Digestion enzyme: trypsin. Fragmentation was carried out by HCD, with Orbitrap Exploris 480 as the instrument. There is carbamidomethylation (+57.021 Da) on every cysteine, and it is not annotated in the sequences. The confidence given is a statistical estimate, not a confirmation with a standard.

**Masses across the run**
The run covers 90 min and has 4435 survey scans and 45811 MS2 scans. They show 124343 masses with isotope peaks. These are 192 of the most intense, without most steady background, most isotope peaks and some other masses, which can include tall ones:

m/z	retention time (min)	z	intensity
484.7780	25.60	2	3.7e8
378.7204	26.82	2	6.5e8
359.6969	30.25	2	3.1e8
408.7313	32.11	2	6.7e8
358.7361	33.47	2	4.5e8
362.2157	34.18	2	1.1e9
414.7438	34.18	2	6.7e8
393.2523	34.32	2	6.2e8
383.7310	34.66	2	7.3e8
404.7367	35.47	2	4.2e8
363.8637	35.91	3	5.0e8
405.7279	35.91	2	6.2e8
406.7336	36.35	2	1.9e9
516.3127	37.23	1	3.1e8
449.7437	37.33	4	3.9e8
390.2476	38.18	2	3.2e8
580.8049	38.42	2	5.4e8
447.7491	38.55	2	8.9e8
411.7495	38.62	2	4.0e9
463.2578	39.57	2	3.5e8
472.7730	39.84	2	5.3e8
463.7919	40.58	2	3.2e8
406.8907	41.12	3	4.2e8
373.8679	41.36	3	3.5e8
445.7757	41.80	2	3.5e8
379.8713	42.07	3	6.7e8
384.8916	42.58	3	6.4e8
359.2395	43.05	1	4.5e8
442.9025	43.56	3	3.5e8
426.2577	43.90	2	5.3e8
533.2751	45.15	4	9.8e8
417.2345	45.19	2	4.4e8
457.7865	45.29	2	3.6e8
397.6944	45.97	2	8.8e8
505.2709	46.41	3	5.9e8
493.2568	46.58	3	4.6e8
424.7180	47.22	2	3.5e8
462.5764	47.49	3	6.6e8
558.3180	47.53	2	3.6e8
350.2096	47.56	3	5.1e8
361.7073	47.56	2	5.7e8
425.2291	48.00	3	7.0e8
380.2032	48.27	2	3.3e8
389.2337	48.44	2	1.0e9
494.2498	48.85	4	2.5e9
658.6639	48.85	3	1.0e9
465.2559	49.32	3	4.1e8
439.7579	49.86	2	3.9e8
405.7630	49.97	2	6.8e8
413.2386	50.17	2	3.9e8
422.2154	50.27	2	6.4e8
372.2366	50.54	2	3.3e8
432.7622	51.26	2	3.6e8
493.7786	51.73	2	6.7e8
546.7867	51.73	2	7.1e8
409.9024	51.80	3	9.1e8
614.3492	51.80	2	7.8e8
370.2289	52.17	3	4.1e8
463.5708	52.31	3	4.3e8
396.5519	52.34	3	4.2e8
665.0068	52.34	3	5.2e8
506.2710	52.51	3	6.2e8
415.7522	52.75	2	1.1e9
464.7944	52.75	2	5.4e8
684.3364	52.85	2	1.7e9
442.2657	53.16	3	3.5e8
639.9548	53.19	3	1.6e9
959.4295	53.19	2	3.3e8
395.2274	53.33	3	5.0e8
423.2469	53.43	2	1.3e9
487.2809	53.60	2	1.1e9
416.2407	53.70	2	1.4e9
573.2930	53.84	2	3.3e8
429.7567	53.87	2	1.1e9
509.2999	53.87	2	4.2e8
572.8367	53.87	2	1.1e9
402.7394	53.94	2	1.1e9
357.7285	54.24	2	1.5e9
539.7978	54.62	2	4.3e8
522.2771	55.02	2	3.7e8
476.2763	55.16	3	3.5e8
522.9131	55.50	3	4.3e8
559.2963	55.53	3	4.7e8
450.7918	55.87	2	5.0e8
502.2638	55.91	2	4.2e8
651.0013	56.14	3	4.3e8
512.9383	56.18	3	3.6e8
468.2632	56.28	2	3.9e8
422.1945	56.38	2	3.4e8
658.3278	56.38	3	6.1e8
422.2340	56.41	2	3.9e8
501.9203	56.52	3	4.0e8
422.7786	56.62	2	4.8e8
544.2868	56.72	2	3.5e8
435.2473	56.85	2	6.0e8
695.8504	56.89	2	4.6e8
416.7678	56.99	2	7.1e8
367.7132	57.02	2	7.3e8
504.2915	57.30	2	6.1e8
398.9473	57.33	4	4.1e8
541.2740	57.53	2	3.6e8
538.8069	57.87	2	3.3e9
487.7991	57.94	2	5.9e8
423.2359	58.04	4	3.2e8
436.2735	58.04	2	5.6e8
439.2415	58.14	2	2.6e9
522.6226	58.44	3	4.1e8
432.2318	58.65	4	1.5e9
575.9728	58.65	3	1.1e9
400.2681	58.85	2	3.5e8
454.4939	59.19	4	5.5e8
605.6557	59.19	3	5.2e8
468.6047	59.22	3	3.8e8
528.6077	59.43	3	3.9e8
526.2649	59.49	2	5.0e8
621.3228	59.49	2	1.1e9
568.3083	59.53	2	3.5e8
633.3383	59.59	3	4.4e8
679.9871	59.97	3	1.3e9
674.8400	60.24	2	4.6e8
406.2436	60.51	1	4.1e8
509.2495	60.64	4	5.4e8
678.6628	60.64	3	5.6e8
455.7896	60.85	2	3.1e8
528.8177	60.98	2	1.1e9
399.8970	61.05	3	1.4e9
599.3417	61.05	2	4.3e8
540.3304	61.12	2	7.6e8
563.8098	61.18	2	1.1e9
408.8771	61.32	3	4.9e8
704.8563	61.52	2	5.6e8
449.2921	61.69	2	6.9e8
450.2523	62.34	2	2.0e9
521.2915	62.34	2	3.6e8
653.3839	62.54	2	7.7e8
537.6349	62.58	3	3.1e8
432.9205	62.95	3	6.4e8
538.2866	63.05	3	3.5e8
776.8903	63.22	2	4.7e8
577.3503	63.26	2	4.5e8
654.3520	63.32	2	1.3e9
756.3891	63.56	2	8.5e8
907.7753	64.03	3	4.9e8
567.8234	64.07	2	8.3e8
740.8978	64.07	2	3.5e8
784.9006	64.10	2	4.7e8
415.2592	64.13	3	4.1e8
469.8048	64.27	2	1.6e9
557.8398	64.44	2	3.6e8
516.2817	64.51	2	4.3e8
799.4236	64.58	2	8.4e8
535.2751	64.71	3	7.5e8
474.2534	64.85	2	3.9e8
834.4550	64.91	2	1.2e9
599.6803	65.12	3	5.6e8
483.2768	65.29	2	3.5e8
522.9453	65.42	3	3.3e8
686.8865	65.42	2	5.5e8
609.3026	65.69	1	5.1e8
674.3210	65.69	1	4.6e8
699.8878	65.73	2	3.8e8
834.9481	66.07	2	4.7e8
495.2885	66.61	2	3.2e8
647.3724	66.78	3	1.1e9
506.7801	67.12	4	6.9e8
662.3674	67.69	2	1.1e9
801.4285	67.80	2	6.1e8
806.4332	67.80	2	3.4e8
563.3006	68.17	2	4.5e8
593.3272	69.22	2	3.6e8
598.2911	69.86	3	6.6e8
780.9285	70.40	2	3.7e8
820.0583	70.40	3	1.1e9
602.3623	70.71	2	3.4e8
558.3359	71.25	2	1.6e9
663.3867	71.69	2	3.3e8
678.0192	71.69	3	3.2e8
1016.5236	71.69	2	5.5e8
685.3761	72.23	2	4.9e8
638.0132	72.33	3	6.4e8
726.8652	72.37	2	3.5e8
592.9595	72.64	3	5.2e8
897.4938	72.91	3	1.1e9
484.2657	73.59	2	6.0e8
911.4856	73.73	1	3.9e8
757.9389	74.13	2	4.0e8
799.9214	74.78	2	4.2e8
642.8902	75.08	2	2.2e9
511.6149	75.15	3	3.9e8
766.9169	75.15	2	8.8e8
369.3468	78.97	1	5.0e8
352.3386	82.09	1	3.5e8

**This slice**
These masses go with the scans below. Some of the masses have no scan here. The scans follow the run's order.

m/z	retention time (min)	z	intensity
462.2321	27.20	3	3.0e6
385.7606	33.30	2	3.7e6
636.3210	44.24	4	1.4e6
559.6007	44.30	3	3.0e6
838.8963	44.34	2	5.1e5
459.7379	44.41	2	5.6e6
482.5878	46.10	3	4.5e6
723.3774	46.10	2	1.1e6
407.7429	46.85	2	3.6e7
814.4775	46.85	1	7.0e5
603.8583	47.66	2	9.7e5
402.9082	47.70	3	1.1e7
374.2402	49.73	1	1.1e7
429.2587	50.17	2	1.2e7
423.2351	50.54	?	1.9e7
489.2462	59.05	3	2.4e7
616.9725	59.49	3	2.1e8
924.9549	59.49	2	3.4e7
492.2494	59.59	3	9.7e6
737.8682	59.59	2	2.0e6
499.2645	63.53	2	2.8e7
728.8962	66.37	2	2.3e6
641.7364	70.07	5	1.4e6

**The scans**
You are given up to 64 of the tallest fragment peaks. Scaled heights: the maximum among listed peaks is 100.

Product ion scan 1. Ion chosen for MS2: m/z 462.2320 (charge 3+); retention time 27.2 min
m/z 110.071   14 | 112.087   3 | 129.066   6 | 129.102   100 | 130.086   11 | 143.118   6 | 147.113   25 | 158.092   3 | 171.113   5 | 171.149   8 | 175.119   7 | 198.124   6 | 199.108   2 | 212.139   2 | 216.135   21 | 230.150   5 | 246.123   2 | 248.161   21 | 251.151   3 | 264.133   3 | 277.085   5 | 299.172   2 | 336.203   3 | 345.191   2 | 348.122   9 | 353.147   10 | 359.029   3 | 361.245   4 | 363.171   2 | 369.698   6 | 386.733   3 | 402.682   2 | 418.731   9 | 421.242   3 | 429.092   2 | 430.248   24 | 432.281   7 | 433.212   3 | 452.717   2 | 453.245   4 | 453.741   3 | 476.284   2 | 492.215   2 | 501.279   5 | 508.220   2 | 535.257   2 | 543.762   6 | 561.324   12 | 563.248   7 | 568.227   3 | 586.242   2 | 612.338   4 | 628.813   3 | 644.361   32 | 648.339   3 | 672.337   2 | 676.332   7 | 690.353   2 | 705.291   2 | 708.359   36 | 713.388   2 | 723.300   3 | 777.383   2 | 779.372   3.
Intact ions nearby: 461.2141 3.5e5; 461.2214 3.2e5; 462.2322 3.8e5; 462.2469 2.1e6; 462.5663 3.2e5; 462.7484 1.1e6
Peak assignments:
147.113,y1+
476.284,y4+
543.762,y9++
628.813,y11++
129.066,b2+
299.172,b4+
129.102,y1-H2O+
130.086,y1-NH3+
158.092,a3+
110.071,imm(H)
Likeliest peptide: GAGLTDEQHSNKK
Confidence in the match: fairly high, 90%
Further peaks fit a co-eluting peptide: SKM(ox)EAITK (2+), giving b2+ 216.135, y2+ 248.161, y3+ 361.245, b3+ 363.171, y4+ 432.281, b4+ 492.215, y5+ 561.324, b5+ 563.248, b6+ 676.332, y6+ 708.359, b7+ 777.383

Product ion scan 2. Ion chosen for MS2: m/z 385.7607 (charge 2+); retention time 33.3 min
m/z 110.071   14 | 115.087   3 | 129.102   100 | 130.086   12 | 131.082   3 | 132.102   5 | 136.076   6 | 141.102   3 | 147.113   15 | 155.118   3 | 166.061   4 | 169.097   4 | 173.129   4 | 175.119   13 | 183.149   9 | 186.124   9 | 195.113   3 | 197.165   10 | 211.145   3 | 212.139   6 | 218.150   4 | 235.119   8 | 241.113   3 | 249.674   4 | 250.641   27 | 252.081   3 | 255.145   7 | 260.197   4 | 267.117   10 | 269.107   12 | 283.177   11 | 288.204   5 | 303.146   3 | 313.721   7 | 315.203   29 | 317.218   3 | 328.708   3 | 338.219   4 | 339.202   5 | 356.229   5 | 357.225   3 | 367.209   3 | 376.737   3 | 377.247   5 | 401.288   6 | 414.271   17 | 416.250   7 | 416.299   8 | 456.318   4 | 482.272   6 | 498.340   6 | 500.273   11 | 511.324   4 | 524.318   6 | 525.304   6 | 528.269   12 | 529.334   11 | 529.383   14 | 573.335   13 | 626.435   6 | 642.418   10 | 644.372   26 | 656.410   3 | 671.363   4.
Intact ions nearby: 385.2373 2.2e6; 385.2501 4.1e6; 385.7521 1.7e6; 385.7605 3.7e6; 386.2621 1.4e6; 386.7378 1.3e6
Peak assignments:
147.113,y1+
218.150,y2+
315.203,y3+
416.250,y4+
529.334,y5+
642.418,y6+
456.318,b4+
129.102,y1-H2O+
130.086,y1-NH3+
511.324,y5-H2O+
377.247,precursor-NH3++
Likeliest peptide: KILTPAK
Confidence in the match: high, 99%

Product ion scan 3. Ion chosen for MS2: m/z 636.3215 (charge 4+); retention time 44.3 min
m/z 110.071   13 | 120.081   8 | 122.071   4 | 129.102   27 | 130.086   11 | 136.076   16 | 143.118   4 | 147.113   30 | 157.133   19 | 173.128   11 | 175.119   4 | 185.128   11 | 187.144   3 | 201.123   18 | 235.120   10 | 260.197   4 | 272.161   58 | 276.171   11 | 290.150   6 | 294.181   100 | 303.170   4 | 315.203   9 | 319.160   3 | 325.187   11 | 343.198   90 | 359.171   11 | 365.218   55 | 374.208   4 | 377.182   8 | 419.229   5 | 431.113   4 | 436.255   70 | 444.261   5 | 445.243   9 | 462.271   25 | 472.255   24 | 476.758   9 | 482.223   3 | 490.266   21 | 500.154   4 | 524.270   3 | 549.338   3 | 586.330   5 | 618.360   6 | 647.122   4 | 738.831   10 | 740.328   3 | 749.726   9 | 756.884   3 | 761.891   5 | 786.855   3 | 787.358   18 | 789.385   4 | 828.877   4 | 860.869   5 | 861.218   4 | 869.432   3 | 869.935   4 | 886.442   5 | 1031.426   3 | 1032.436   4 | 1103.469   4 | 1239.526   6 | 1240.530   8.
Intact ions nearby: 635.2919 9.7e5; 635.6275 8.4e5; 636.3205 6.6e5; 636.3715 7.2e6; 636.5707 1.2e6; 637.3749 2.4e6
Peak assignments:
147.113,y1+
586.330,y5+
761.891,y13++
869.432,y15++
129.102,y1-H2O+
130.086,y1-NH3+
472.255,y4-NH3+
143.118,a2+
136.076,imm(Y)
869.935,y15++ iso1
Likeliest peptide: VAYTLEQNTDQTRPQPNPADRK
Confidence in the match: low, 60%
Could also be: something else [low, 40%]
Further peaks fit a co-eluting peptide: ALM(ox)PHVHAYEEQYGDK (3+), giving b2+ 185.128, y3+ 319.160, y4+ 482.223, y8+ 1031.426, y10+ 1239.526

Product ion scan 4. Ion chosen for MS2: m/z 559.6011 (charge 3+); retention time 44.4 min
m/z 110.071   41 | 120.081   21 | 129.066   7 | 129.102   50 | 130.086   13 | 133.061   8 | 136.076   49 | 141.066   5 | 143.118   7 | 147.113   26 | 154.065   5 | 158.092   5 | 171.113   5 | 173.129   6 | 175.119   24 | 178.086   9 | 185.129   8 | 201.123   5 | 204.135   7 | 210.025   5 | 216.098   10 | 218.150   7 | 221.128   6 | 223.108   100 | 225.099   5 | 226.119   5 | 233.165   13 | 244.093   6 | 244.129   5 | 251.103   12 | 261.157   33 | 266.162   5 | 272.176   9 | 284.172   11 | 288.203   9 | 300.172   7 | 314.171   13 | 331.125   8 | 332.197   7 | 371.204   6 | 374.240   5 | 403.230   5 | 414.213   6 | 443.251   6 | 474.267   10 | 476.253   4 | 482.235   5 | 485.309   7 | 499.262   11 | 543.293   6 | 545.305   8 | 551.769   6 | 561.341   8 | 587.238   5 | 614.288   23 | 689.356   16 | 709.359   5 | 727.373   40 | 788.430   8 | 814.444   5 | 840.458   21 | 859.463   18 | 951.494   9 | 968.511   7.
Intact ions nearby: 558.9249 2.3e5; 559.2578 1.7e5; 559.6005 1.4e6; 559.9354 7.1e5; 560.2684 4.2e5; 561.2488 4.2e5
Peak assignments:
147.113,y1+
284.172,y2+
371.204,y3+
499.262,y4+
614.288,y5+
727.373,y6+
840.458,y7+
968.511,y8+
251.103,b2+
129.102,y1-H2O+
130.086,y1-NH3+
266.162,y2-H2O+
482.235,y4-NH3+
709.359,y6-H2O+
951.494,y8-NH3+
476.253,y8-NH3++
223.108,a2+
216.098,internal-TN
225.099,internal-SH
244.093,internal-DQ
331.125,internal-TND
110.071,imm(H)
136.076,imm(Y)
Likeliest peptide: SYTNDQQILDQSHK
Confidence in the match: high, 99%

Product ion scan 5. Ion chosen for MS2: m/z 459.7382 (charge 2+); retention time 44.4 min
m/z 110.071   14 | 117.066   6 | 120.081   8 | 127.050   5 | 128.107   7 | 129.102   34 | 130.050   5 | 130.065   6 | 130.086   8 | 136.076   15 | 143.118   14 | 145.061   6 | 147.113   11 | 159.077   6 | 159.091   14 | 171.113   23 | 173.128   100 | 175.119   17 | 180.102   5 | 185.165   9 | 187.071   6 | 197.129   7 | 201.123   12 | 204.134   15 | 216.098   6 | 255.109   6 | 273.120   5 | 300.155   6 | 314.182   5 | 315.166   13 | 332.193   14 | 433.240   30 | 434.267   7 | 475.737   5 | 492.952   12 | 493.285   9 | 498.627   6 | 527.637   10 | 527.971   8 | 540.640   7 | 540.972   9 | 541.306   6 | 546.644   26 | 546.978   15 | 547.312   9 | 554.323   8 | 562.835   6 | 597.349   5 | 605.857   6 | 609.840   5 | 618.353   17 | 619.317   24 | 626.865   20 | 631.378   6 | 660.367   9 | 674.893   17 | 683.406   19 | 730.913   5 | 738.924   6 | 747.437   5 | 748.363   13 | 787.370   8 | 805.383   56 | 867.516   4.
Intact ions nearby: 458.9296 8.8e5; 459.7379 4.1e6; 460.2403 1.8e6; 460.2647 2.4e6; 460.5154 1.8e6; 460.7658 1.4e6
Peak assignments:
147.113,y1+
204.134,y2+
332.193,y3+
433.240,y4+
619.317,y5+
748.363,y6+
805.383,y7+
171.113,b2+
300.155,b3+
129.102,y1-H2O+
130.086,y1-NH3+
314.182,y3-H2O+
315.166,y3-NH3+
787.370,y7-H2O+
143.118,a2+
159.091,imm(W)
Likeliest peptide: LGEWTQGK
Confidence in the match: high, 99%

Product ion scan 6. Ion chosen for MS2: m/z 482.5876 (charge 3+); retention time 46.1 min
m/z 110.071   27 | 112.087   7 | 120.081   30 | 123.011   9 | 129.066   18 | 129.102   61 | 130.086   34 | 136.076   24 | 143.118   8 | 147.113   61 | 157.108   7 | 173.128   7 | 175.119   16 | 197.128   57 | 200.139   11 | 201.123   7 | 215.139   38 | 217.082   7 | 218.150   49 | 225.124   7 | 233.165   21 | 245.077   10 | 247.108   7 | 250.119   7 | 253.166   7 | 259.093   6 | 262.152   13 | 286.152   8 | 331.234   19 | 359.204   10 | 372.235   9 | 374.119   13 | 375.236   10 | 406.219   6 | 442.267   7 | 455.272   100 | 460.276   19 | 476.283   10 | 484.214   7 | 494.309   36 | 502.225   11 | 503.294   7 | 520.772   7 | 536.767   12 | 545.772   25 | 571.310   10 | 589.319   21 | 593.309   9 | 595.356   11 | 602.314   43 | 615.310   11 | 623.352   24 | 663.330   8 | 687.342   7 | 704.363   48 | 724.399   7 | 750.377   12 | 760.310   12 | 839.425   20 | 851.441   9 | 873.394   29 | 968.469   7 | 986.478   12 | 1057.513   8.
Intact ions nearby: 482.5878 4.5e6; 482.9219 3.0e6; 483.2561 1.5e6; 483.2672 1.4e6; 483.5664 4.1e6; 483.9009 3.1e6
Peak assignments:
147.113,y1+
218.150,y2+
331.234,y3+
460.276,y4+
589.319,y5+
545.772,y9++
602.314,y10++
986.478,b8+
129.102,y1-H2O+
130.086,y1-NH3+
200.139,y2-H2O+
201.123,y2-NH3+
442.267,y4-H2O+
571.310,y5-H2O+
536.767,y9-H2O++
593.309,y10-H2O++
225.124,b2-H2O+
494.309,b4-H2O+
623.352,b5-H2O+
724.399,b6-H2O+
839.425,b7-H2O+
968.469,b8-H2O+
215.139,a2+
217.082,internal-TD
245.077,internal-DE
259.093,internal-EE
286.152,internal-RE
374.119,internal-DEE
502.225,internal-RETD
112.087,imm(R-NH3)
Likeliest peptide: EILRETDEEIAK
Confidence in the match: high, 99%

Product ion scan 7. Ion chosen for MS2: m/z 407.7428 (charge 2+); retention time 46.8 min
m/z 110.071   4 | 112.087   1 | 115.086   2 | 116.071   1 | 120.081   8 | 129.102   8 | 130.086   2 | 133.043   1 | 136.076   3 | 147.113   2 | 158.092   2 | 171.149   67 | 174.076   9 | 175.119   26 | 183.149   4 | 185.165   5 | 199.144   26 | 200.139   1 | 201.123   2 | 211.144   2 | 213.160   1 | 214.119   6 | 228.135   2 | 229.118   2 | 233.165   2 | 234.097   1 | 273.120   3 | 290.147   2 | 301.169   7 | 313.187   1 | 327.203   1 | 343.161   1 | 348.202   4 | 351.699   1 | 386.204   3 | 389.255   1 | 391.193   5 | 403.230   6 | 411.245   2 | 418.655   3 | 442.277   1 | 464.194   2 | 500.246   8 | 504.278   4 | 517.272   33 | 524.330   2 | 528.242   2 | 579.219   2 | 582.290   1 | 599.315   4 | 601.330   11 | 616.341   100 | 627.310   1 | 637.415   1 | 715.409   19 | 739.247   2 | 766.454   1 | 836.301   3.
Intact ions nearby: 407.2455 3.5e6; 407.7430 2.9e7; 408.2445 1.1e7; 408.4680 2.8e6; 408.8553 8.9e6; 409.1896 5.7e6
Peak assignments:
175.119,y1+
290.147,y2+
403.230,y3+
517.272,y4+
616.341,y5+
715.409,y6+
199.144,b2+
158.092,y1-NH3+
273.120,y2-NH3+
386.204,y3-NH3+
500.246,y4-NH3+
599.315,y5-NH3+
171.149,a2+
200.139,internal-NL-CO
201.123,internal-LD-CO
214.119,internal-VN
228.135,internal-NL
229.118,internal-LD
313.187,internal-VVN
327.203,internal-VNL
343.161,internal-NLD
112.087,imm(R-NH3)
Likeliest peptide: VVVNLDR
Confidence in the match: fairly high, 95%

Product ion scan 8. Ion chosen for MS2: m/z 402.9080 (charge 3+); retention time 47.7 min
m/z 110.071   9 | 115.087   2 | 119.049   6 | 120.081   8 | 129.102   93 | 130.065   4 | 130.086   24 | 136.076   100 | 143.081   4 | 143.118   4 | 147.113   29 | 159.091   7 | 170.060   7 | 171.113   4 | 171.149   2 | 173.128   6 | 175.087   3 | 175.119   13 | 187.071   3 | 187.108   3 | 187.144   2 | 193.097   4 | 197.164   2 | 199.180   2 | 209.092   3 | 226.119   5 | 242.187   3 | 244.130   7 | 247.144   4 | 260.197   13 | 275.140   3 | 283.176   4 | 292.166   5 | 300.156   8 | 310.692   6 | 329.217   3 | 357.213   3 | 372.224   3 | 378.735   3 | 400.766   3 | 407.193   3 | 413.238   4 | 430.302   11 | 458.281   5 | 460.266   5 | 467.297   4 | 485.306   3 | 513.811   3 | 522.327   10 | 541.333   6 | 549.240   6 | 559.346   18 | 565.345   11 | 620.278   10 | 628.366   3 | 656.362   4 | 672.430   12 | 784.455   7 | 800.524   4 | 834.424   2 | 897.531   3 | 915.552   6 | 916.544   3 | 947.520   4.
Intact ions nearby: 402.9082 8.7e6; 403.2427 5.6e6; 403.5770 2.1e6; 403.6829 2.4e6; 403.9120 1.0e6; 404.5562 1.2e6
Peak assignments:
147.113,y1+
260.197,y2+
187.144,y3++
430.302,y4+
559.346,y5+
672.430,y6+
800.524,y7+
400.766,y7++
915.552,y8+
458.281,y8++
522.327,y9++
292.166,b2+
407.193,b3+
947.520,b8+
129.102,y1-H2O+
130.086,y1-NH3+
242.187,y2-H2O+
541.333,y5-H2O+
513.811,y9-NH3++
275.140,b2-NH3+
143.118,internal-GL-CO
171.113,internal-GL
187.071,internal-EG
244.130,internal-KD
300.156,internal-IEG
357.213,internal-DKI
372.224,internal-KDK
413.238,internal-IEGL
485.306,internal-KDKI
136.076,imm(Y)
Likeliest peptide: YKDKIEGLLK
Confidence in the match: high, 99%

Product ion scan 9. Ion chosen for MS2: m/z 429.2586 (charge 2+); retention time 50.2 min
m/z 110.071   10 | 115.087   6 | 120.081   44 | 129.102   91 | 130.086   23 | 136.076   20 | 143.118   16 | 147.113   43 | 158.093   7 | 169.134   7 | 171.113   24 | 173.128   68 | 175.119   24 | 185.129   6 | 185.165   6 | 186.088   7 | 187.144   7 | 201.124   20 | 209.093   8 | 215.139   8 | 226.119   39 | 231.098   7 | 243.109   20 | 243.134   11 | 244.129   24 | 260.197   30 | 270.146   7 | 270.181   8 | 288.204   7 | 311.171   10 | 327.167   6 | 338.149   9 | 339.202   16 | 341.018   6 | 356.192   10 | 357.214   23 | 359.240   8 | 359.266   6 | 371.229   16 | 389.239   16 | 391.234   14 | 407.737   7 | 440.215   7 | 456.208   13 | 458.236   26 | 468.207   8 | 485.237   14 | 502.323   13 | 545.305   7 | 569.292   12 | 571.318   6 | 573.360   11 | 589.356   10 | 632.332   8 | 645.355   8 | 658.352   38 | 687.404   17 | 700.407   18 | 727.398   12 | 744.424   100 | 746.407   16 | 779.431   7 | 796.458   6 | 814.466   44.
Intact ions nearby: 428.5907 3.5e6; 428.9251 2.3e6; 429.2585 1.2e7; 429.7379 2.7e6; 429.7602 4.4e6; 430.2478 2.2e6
Peak assignments:
147.113,y1+
260.197,y2+
389.239,y3+
502.323,y4+
573.360,y5+
687.404,y6+
744.424,y7+
171.113,b2+
356.192,b4+
129.102,y1-H2O+
130.086,y1-NH3+
371.229,y3-H2O+
727.398,y7-NH3+
143.118,a2+
243.109,internal-GNA
Likeliest peptide: IGNALELK
Confidence in the match: high, 99%

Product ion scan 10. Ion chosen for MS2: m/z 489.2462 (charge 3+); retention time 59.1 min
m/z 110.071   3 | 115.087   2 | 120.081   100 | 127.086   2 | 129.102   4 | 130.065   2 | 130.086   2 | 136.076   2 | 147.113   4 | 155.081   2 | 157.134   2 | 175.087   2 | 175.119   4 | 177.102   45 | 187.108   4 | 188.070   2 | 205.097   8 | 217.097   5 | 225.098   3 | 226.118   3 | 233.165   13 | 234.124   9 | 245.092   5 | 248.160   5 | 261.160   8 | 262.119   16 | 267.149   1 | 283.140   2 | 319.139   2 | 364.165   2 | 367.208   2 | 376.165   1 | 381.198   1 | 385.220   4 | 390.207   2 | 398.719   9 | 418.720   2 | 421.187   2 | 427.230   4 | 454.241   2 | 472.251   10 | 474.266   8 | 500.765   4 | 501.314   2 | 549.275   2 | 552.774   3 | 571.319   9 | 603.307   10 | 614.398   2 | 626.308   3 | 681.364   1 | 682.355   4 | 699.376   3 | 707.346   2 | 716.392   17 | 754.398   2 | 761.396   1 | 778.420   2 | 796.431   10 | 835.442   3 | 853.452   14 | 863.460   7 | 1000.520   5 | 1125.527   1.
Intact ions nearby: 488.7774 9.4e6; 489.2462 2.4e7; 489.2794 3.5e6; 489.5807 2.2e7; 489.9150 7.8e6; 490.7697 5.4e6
Peak assignments:
147.113,y1+
248.160,y2+
385.220,y3+
472.251,y4+
571.319,y5+
699.376,y6+
796.431,y7+
398.719,y7++
853.452,y8+
427.230,y8++
1000.520,y9+
500.765,y9++
205.097,b2+
129.102,y1-H2O+
130.086,y1-NH3+
367.208,y3-H2O+
454.241,y4-H2O+
681.364,y6-H2O+
682.355,y6-NH3+
778.420,y7-H2O+
390.207,y7-NH3++
835.442,y8-H2O+
418.720,y8-NH3++
549.275,y10-NH3++
177.102,a2+
127.086,internal-GP-CO
155.081,internal-GP
187.108,internal-VS
225.098,internal-SH
226.118,internal-PQ
234.124,internal-FN-CO
262.119,internal-FN
283.140,internal-GPQ
319.139,internal-NFG
110.071,imm(H)
120.081,imm(F)
Likeliest peptide: GFFNFGPQVSHTK
Confidence in the match: high, 99%

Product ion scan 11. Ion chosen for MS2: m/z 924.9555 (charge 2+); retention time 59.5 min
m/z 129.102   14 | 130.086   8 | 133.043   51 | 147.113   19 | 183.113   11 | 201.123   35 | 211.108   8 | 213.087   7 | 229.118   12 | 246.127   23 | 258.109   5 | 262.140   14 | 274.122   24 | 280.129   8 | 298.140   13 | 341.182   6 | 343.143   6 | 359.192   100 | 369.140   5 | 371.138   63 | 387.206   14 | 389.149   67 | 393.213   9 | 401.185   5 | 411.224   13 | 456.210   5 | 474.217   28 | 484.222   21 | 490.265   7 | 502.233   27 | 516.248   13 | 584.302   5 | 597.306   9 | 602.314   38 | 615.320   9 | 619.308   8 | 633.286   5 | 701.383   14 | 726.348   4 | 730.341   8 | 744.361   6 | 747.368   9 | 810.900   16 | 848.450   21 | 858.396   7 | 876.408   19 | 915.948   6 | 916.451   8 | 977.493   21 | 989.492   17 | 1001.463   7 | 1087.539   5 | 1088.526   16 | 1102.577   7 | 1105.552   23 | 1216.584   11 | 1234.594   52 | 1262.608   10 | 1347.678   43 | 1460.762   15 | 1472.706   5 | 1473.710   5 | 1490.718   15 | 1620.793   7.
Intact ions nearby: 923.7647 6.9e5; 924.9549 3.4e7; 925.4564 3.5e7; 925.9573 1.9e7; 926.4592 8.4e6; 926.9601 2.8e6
Peak assignments:
147.113,y1+
262.140,y2+
359.192,y3+
474.217,y4+
602.314,y5+
701.383,y6+
848.450,y7+
977.493,y8+
1105.552,y9+
1234.594,y10+
1347.678,y11+
1460.762,y12+
1620.793,y13+
810.900,y13++
229.118,b2+
389.149,b3+
502.233,b4+
615.320,b5+
744.361,b6+
1001.463,b8+
1490.718,b12+
129.102,y1-H2O+
130.086,y1-NH3+
341.182,y3-H2O+
456.210,y4-H2O+
584.302,y5-H2O+
1087.539,y9-H2O+
1088.526,y9-NH3+
1216.584,y10-H2O+
211.108,b2-H2O+
371.138,b3-H2O+
484.222,b4-H2O+
597.306,b5-H2O+
726.348,b6-H2O+
1472.706,b12-H2O+
201.123,a2+
915.948,precursor-H2O++
213.087,internal-DP
246.127,internal-CL-CO
258.109,internal-EQ
274.122,internal-CL
387.206,internal-CLL
490.265,internal-FVKD
516.248,internal-CLLE
133.043,imm(C(cam))
916.451,precursor-H2O++ iso1
1473.710,b12-H2O+ iso1
Likeliest peptide: EVCLLEQEFVKDPDK
Confidence in the match: high, 99%

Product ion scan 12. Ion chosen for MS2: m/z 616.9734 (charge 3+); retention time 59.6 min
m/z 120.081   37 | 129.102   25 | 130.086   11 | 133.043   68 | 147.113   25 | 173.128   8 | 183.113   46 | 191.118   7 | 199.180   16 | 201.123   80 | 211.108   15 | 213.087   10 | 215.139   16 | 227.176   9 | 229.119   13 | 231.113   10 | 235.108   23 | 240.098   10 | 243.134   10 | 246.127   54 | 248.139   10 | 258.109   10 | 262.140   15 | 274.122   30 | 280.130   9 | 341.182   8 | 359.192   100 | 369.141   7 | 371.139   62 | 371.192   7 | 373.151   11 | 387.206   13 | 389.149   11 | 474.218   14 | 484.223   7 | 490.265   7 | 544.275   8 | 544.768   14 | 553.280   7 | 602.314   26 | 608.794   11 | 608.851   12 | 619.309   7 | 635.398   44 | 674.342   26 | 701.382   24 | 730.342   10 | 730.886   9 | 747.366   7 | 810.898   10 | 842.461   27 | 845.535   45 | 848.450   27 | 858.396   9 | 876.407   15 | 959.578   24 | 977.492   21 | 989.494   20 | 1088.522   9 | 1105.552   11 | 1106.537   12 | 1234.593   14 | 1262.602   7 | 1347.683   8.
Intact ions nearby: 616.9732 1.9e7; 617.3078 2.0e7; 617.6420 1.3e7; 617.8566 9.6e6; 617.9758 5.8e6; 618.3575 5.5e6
Same neutral mass as scan 11, in a different charge state and at about the same time. Recurring here: scan 11's y5+, y6+, y7+, y8+, y9+, y10+, y11+ and y13++.
Peak assignments:
147.113,y1+
262.140,y2+
359.192,y3+
474.218,y4+
602.314,y5+
701.382,y6+
848.450,y7+
977.492,y8+
1105.552,y9+
553.280,y9++
1234.593,y10+
1347.683,y11+
674.342,y11++
730.886,y12++
810.898,y13++
229.119,b2+
389.149,b3+
129.102,y1-H2O+
130.086,y1-NH3+
341.182,y3-H2O+
1088.522,y9-NH3+
544.275,y9-H2O++
544.768,y9-NH3++
608.794,y10-H2O++
211.108,b2-H2O+
371.139,b3-H2O+
484.223,b4-H2O+
201.123,a2+
199.180,internal-LL-CO
213.087,internal-DP
215.139,internal-LE-CO
227.176,internal-LL
240.098,internal-EQ-H2O
243.134,internal-LE
246.127,internal-CL-CO
258.109,internal-EQ
274.122,internal-CL
371.192,internal-LEQ
387.206,internal-CLL
490.265,internal-FVKD
120.081,imm(F)
133.043,imm(C(cam))
Likeliest peptide: EVCLLEQEFVKDPDK
Confidence in the match: high, 99%

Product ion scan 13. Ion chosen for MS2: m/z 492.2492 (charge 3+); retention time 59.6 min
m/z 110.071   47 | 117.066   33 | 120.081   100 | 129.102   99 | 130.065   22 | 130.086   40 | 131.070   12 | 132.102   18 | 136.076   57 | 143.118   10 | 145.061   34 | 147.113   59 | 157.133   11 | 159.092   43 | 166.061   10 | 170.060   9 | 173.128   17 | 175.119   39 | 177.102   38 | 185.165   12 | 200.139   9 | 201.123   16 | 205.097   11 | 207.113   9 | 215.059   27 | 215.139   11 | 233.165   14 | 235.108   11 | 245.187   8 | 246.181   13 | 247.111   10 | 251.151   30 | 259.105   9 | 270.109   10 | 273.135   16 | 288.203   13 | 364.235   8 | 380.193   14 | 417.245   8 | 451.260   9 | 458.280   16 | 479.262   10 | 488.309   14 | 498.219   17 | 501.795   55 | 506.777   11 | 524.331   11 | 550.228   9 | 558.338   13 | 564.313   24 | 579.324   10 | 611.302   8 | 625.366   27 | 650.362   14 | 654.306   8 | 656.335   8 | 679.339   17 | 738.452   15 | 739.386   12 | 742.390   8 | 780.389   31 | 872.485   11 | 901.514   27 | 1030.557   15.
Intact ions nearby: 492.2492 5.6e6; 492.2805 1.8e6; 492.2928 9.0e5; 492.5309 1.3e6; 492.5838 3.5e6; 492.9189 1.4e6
Peak assignments:
147.113,y1+
246.181,y2+
488.309,y4+
625.366,y5+
738.452,y6+
901.514,y7+
451.260,y7++
1030.557,y8+
145.061,b2+
259.105,b3+
129.102,y1-H2O+
130.086,y1-NH3+
506.777,y8-H2O++
550.228,b9-NH3++
117.066,a2+
380.193,internal-LHE
479.262,internal-HELV
110.071,imm(H)
136.076,imm(Y)
159.092,imm(W)
Likeliest peptide: SGNWEYLHELVK
Confidence in the match: high, 99%

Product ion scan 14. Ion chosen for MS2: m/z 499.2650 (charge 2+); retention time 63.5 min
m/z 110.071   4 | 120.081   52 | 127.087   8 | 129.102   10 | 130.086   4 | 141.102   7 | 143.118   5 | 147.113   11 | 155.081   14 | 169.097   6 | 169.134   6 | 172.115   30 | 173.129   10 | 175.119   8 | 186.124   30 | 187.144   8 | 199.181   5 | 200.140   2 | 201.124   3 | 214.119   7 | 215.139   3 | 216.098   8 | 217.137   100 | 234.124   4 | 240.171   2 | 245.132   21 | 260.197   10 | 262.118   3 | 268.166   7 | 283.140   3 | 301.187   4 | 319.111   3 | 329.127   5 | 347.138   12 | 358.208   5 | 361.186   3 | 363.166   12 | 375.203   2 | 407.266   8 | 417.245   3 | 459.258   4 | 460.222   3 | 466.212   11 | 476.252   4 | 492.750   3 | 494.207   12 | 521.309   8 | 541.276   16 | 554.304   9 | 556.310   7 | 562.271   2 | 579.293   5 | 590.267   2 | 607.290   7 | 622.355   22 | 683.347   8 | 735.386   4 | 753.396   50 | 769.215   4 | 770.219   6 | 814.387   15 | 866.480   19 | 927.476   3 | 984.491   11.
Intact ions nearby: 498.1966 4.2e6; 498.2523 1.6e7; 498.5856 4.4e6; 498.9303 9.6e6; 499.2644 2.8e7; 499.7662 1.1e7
Peak assignments:
147.113,y1+
260.197,y2+
407.266,y3+
521.309,y4+
622.355,y5+
753.396,y6+
866.480,y7+
245.132,b2+
129.102,y1-H2O+
130.086,y1-NH3+
735.386,y6-H2O+
217.137,a2+
216.098,internal-TN
234.124,internal-NF-CO
262.118,internal-NF
329.127,internal-MTN-H2O
347.138,internal-MTN
363.166,internal-TNF
375.203,internal-NFL
460.222,internal-LMTN
476.252,internal-TNFL
494.207,internal-MTNF
120.081,imm(F)
Likeliest peptide: MLMTNFLK
Confidence in the match: high, 99%
Further peaks fit a co-eluting peptide: NVSLPGIMEHLER (3+), giving y1+ 175.119, b2+ 214.119, y3+ 417.245, y4+ 554.304, y5+ 683.347, y6+ 814.387, y7+ 927.476, y8+ 984.491

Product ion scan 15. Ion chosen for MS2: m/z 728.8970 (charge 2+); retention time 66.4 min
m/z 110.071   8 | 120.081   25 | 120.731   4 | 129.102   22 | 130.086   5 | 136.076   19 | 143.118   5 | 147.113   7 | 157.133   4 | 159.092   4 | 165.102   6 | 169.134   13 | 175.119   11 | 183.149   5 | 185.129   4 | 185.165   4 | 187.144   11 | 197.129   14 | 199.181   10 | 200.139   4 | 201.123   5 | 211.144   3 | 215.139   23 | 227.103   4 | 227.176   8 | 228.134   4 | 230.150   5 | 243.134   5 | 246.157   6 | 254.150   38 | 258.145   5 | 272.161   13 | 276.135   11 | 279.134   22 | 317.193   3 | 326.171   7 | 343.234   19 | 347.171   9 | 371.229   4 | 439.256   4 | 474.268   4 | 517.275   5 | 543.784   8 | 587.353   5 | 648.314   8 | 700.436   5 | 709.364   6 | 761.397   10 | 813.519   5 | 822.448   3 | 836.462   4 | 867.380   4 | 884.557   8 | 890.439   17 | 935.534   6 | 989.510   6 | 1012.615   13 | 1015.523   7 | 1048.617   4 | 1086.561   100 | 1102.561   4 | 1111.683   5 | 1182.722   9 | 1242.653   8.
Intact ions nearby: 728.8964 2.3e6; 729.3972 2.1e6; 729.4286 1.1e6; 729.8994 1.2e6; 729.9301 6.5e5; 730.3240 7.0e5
Peak assignments:
175.119,y1+
246.157,y2+
317.193,y3+
517.275,y5+
648.314,y6+
761.397,y7+
890.439,y8+
989.510,y9+
1086.561,y10+
543.784,y10++
1242.653,y12+
215.139,b2+
272.161,b3+
371.229,b4+
197.129,b2-H2O+
254.150,b3-H2O+
187.144,a2+
343.234,a4+
243.134,internal-EL
258.145,internal-TGV
326.171,internal-PVE
439.256,internal-PVEL
Likeliest peptide: ITGVPVELMAEAAR
Confidence in the match: high, 99%

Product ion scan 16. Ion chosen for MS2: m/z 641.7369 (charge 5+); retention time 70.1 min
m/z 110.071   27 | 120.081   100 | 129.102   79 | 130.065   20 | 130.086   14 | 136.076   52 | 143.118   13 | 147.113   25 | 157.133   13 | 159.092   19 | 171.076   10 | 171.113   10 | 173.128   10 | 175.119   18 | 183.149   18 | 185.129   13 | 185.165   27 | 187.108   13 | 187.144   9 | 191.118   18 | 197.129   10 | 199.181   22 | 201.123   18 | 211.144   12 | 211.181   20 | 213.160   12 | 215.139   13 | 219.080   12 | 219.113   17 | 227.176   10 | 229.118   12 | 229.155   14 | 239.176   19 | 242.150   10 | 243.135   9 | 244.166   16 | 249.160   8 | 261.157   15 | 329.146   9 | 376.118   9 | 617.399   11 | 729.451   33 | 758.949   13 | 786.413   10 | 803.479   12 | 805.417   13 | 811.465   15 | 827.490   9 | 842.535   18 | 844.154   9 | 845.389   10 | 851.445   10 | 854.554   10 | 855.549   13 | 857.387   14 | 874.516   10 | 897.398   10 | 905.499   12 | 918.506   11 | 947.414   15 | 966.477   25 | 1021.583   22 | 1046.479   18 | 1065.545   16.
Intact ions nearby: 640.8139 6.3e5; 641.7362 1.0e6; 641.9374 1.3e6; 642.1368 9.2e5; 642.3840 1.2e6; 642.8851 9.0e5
Peak assignments:
147.113,y1+
617.399,y6+
803.479,y7+
874.516,y8+
1021.583,y9+
758.949,y14++
129.102,y1-H2O+
130.086,y1-NH3+
242.150,internal-GAL
110.071,imm(H)
120.081,imm(F)
136.076,imm(Y)
159.092,imm(W)
Likeliest peptide: HYYQHLKGEETSTNPIATIFAWTGALKK
Confidence in the match: low, 60%
Could also be: something else [low, 40%]

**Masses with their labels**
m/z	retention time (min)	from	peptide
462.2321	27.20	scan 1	GAGLTDEQHSNKK
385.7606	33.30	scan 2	KILTPAK
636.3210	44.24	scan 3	VAYTLEQNTDQTRPQPNPADRK (uncertain)
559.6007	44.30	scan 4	SYTNDQQILDQSHK
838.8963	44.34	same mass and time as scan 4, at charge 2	SYTNDQQILDQSHK
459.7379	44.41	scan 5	LGEWTQGK
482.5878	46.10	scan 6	EILRETDEEIAK
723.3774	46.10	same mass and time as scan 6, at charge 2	EILRETDEEIAK
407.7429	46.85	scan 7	VVVNLDR
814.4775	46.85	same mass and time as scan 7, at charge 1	VVVNLDR
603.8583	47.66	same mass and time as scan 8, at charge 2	YKDKIEGLLK
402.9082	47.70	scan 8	YKDKIEGLLK
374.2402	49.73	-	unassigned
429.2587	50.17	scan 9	IGNALELK
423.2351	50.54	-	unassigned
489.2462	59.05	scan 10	GFFNFGPQVSHTK
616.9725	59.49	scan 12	EVCLLEQEFVKDPDK
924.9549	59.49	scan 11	EVCLLEQEFVKDPDK
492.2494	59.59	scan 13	SGNWEYLHELVK
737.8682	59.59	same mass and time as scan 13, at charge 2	SGNWEYLHELVK
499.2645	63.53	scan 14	MLMTNFLK
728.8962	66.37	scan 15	ITGVPVELMAEAAR
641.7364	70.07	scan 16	HYYQHLKGEETSTNPIATIFAWTGALKK (uncertain)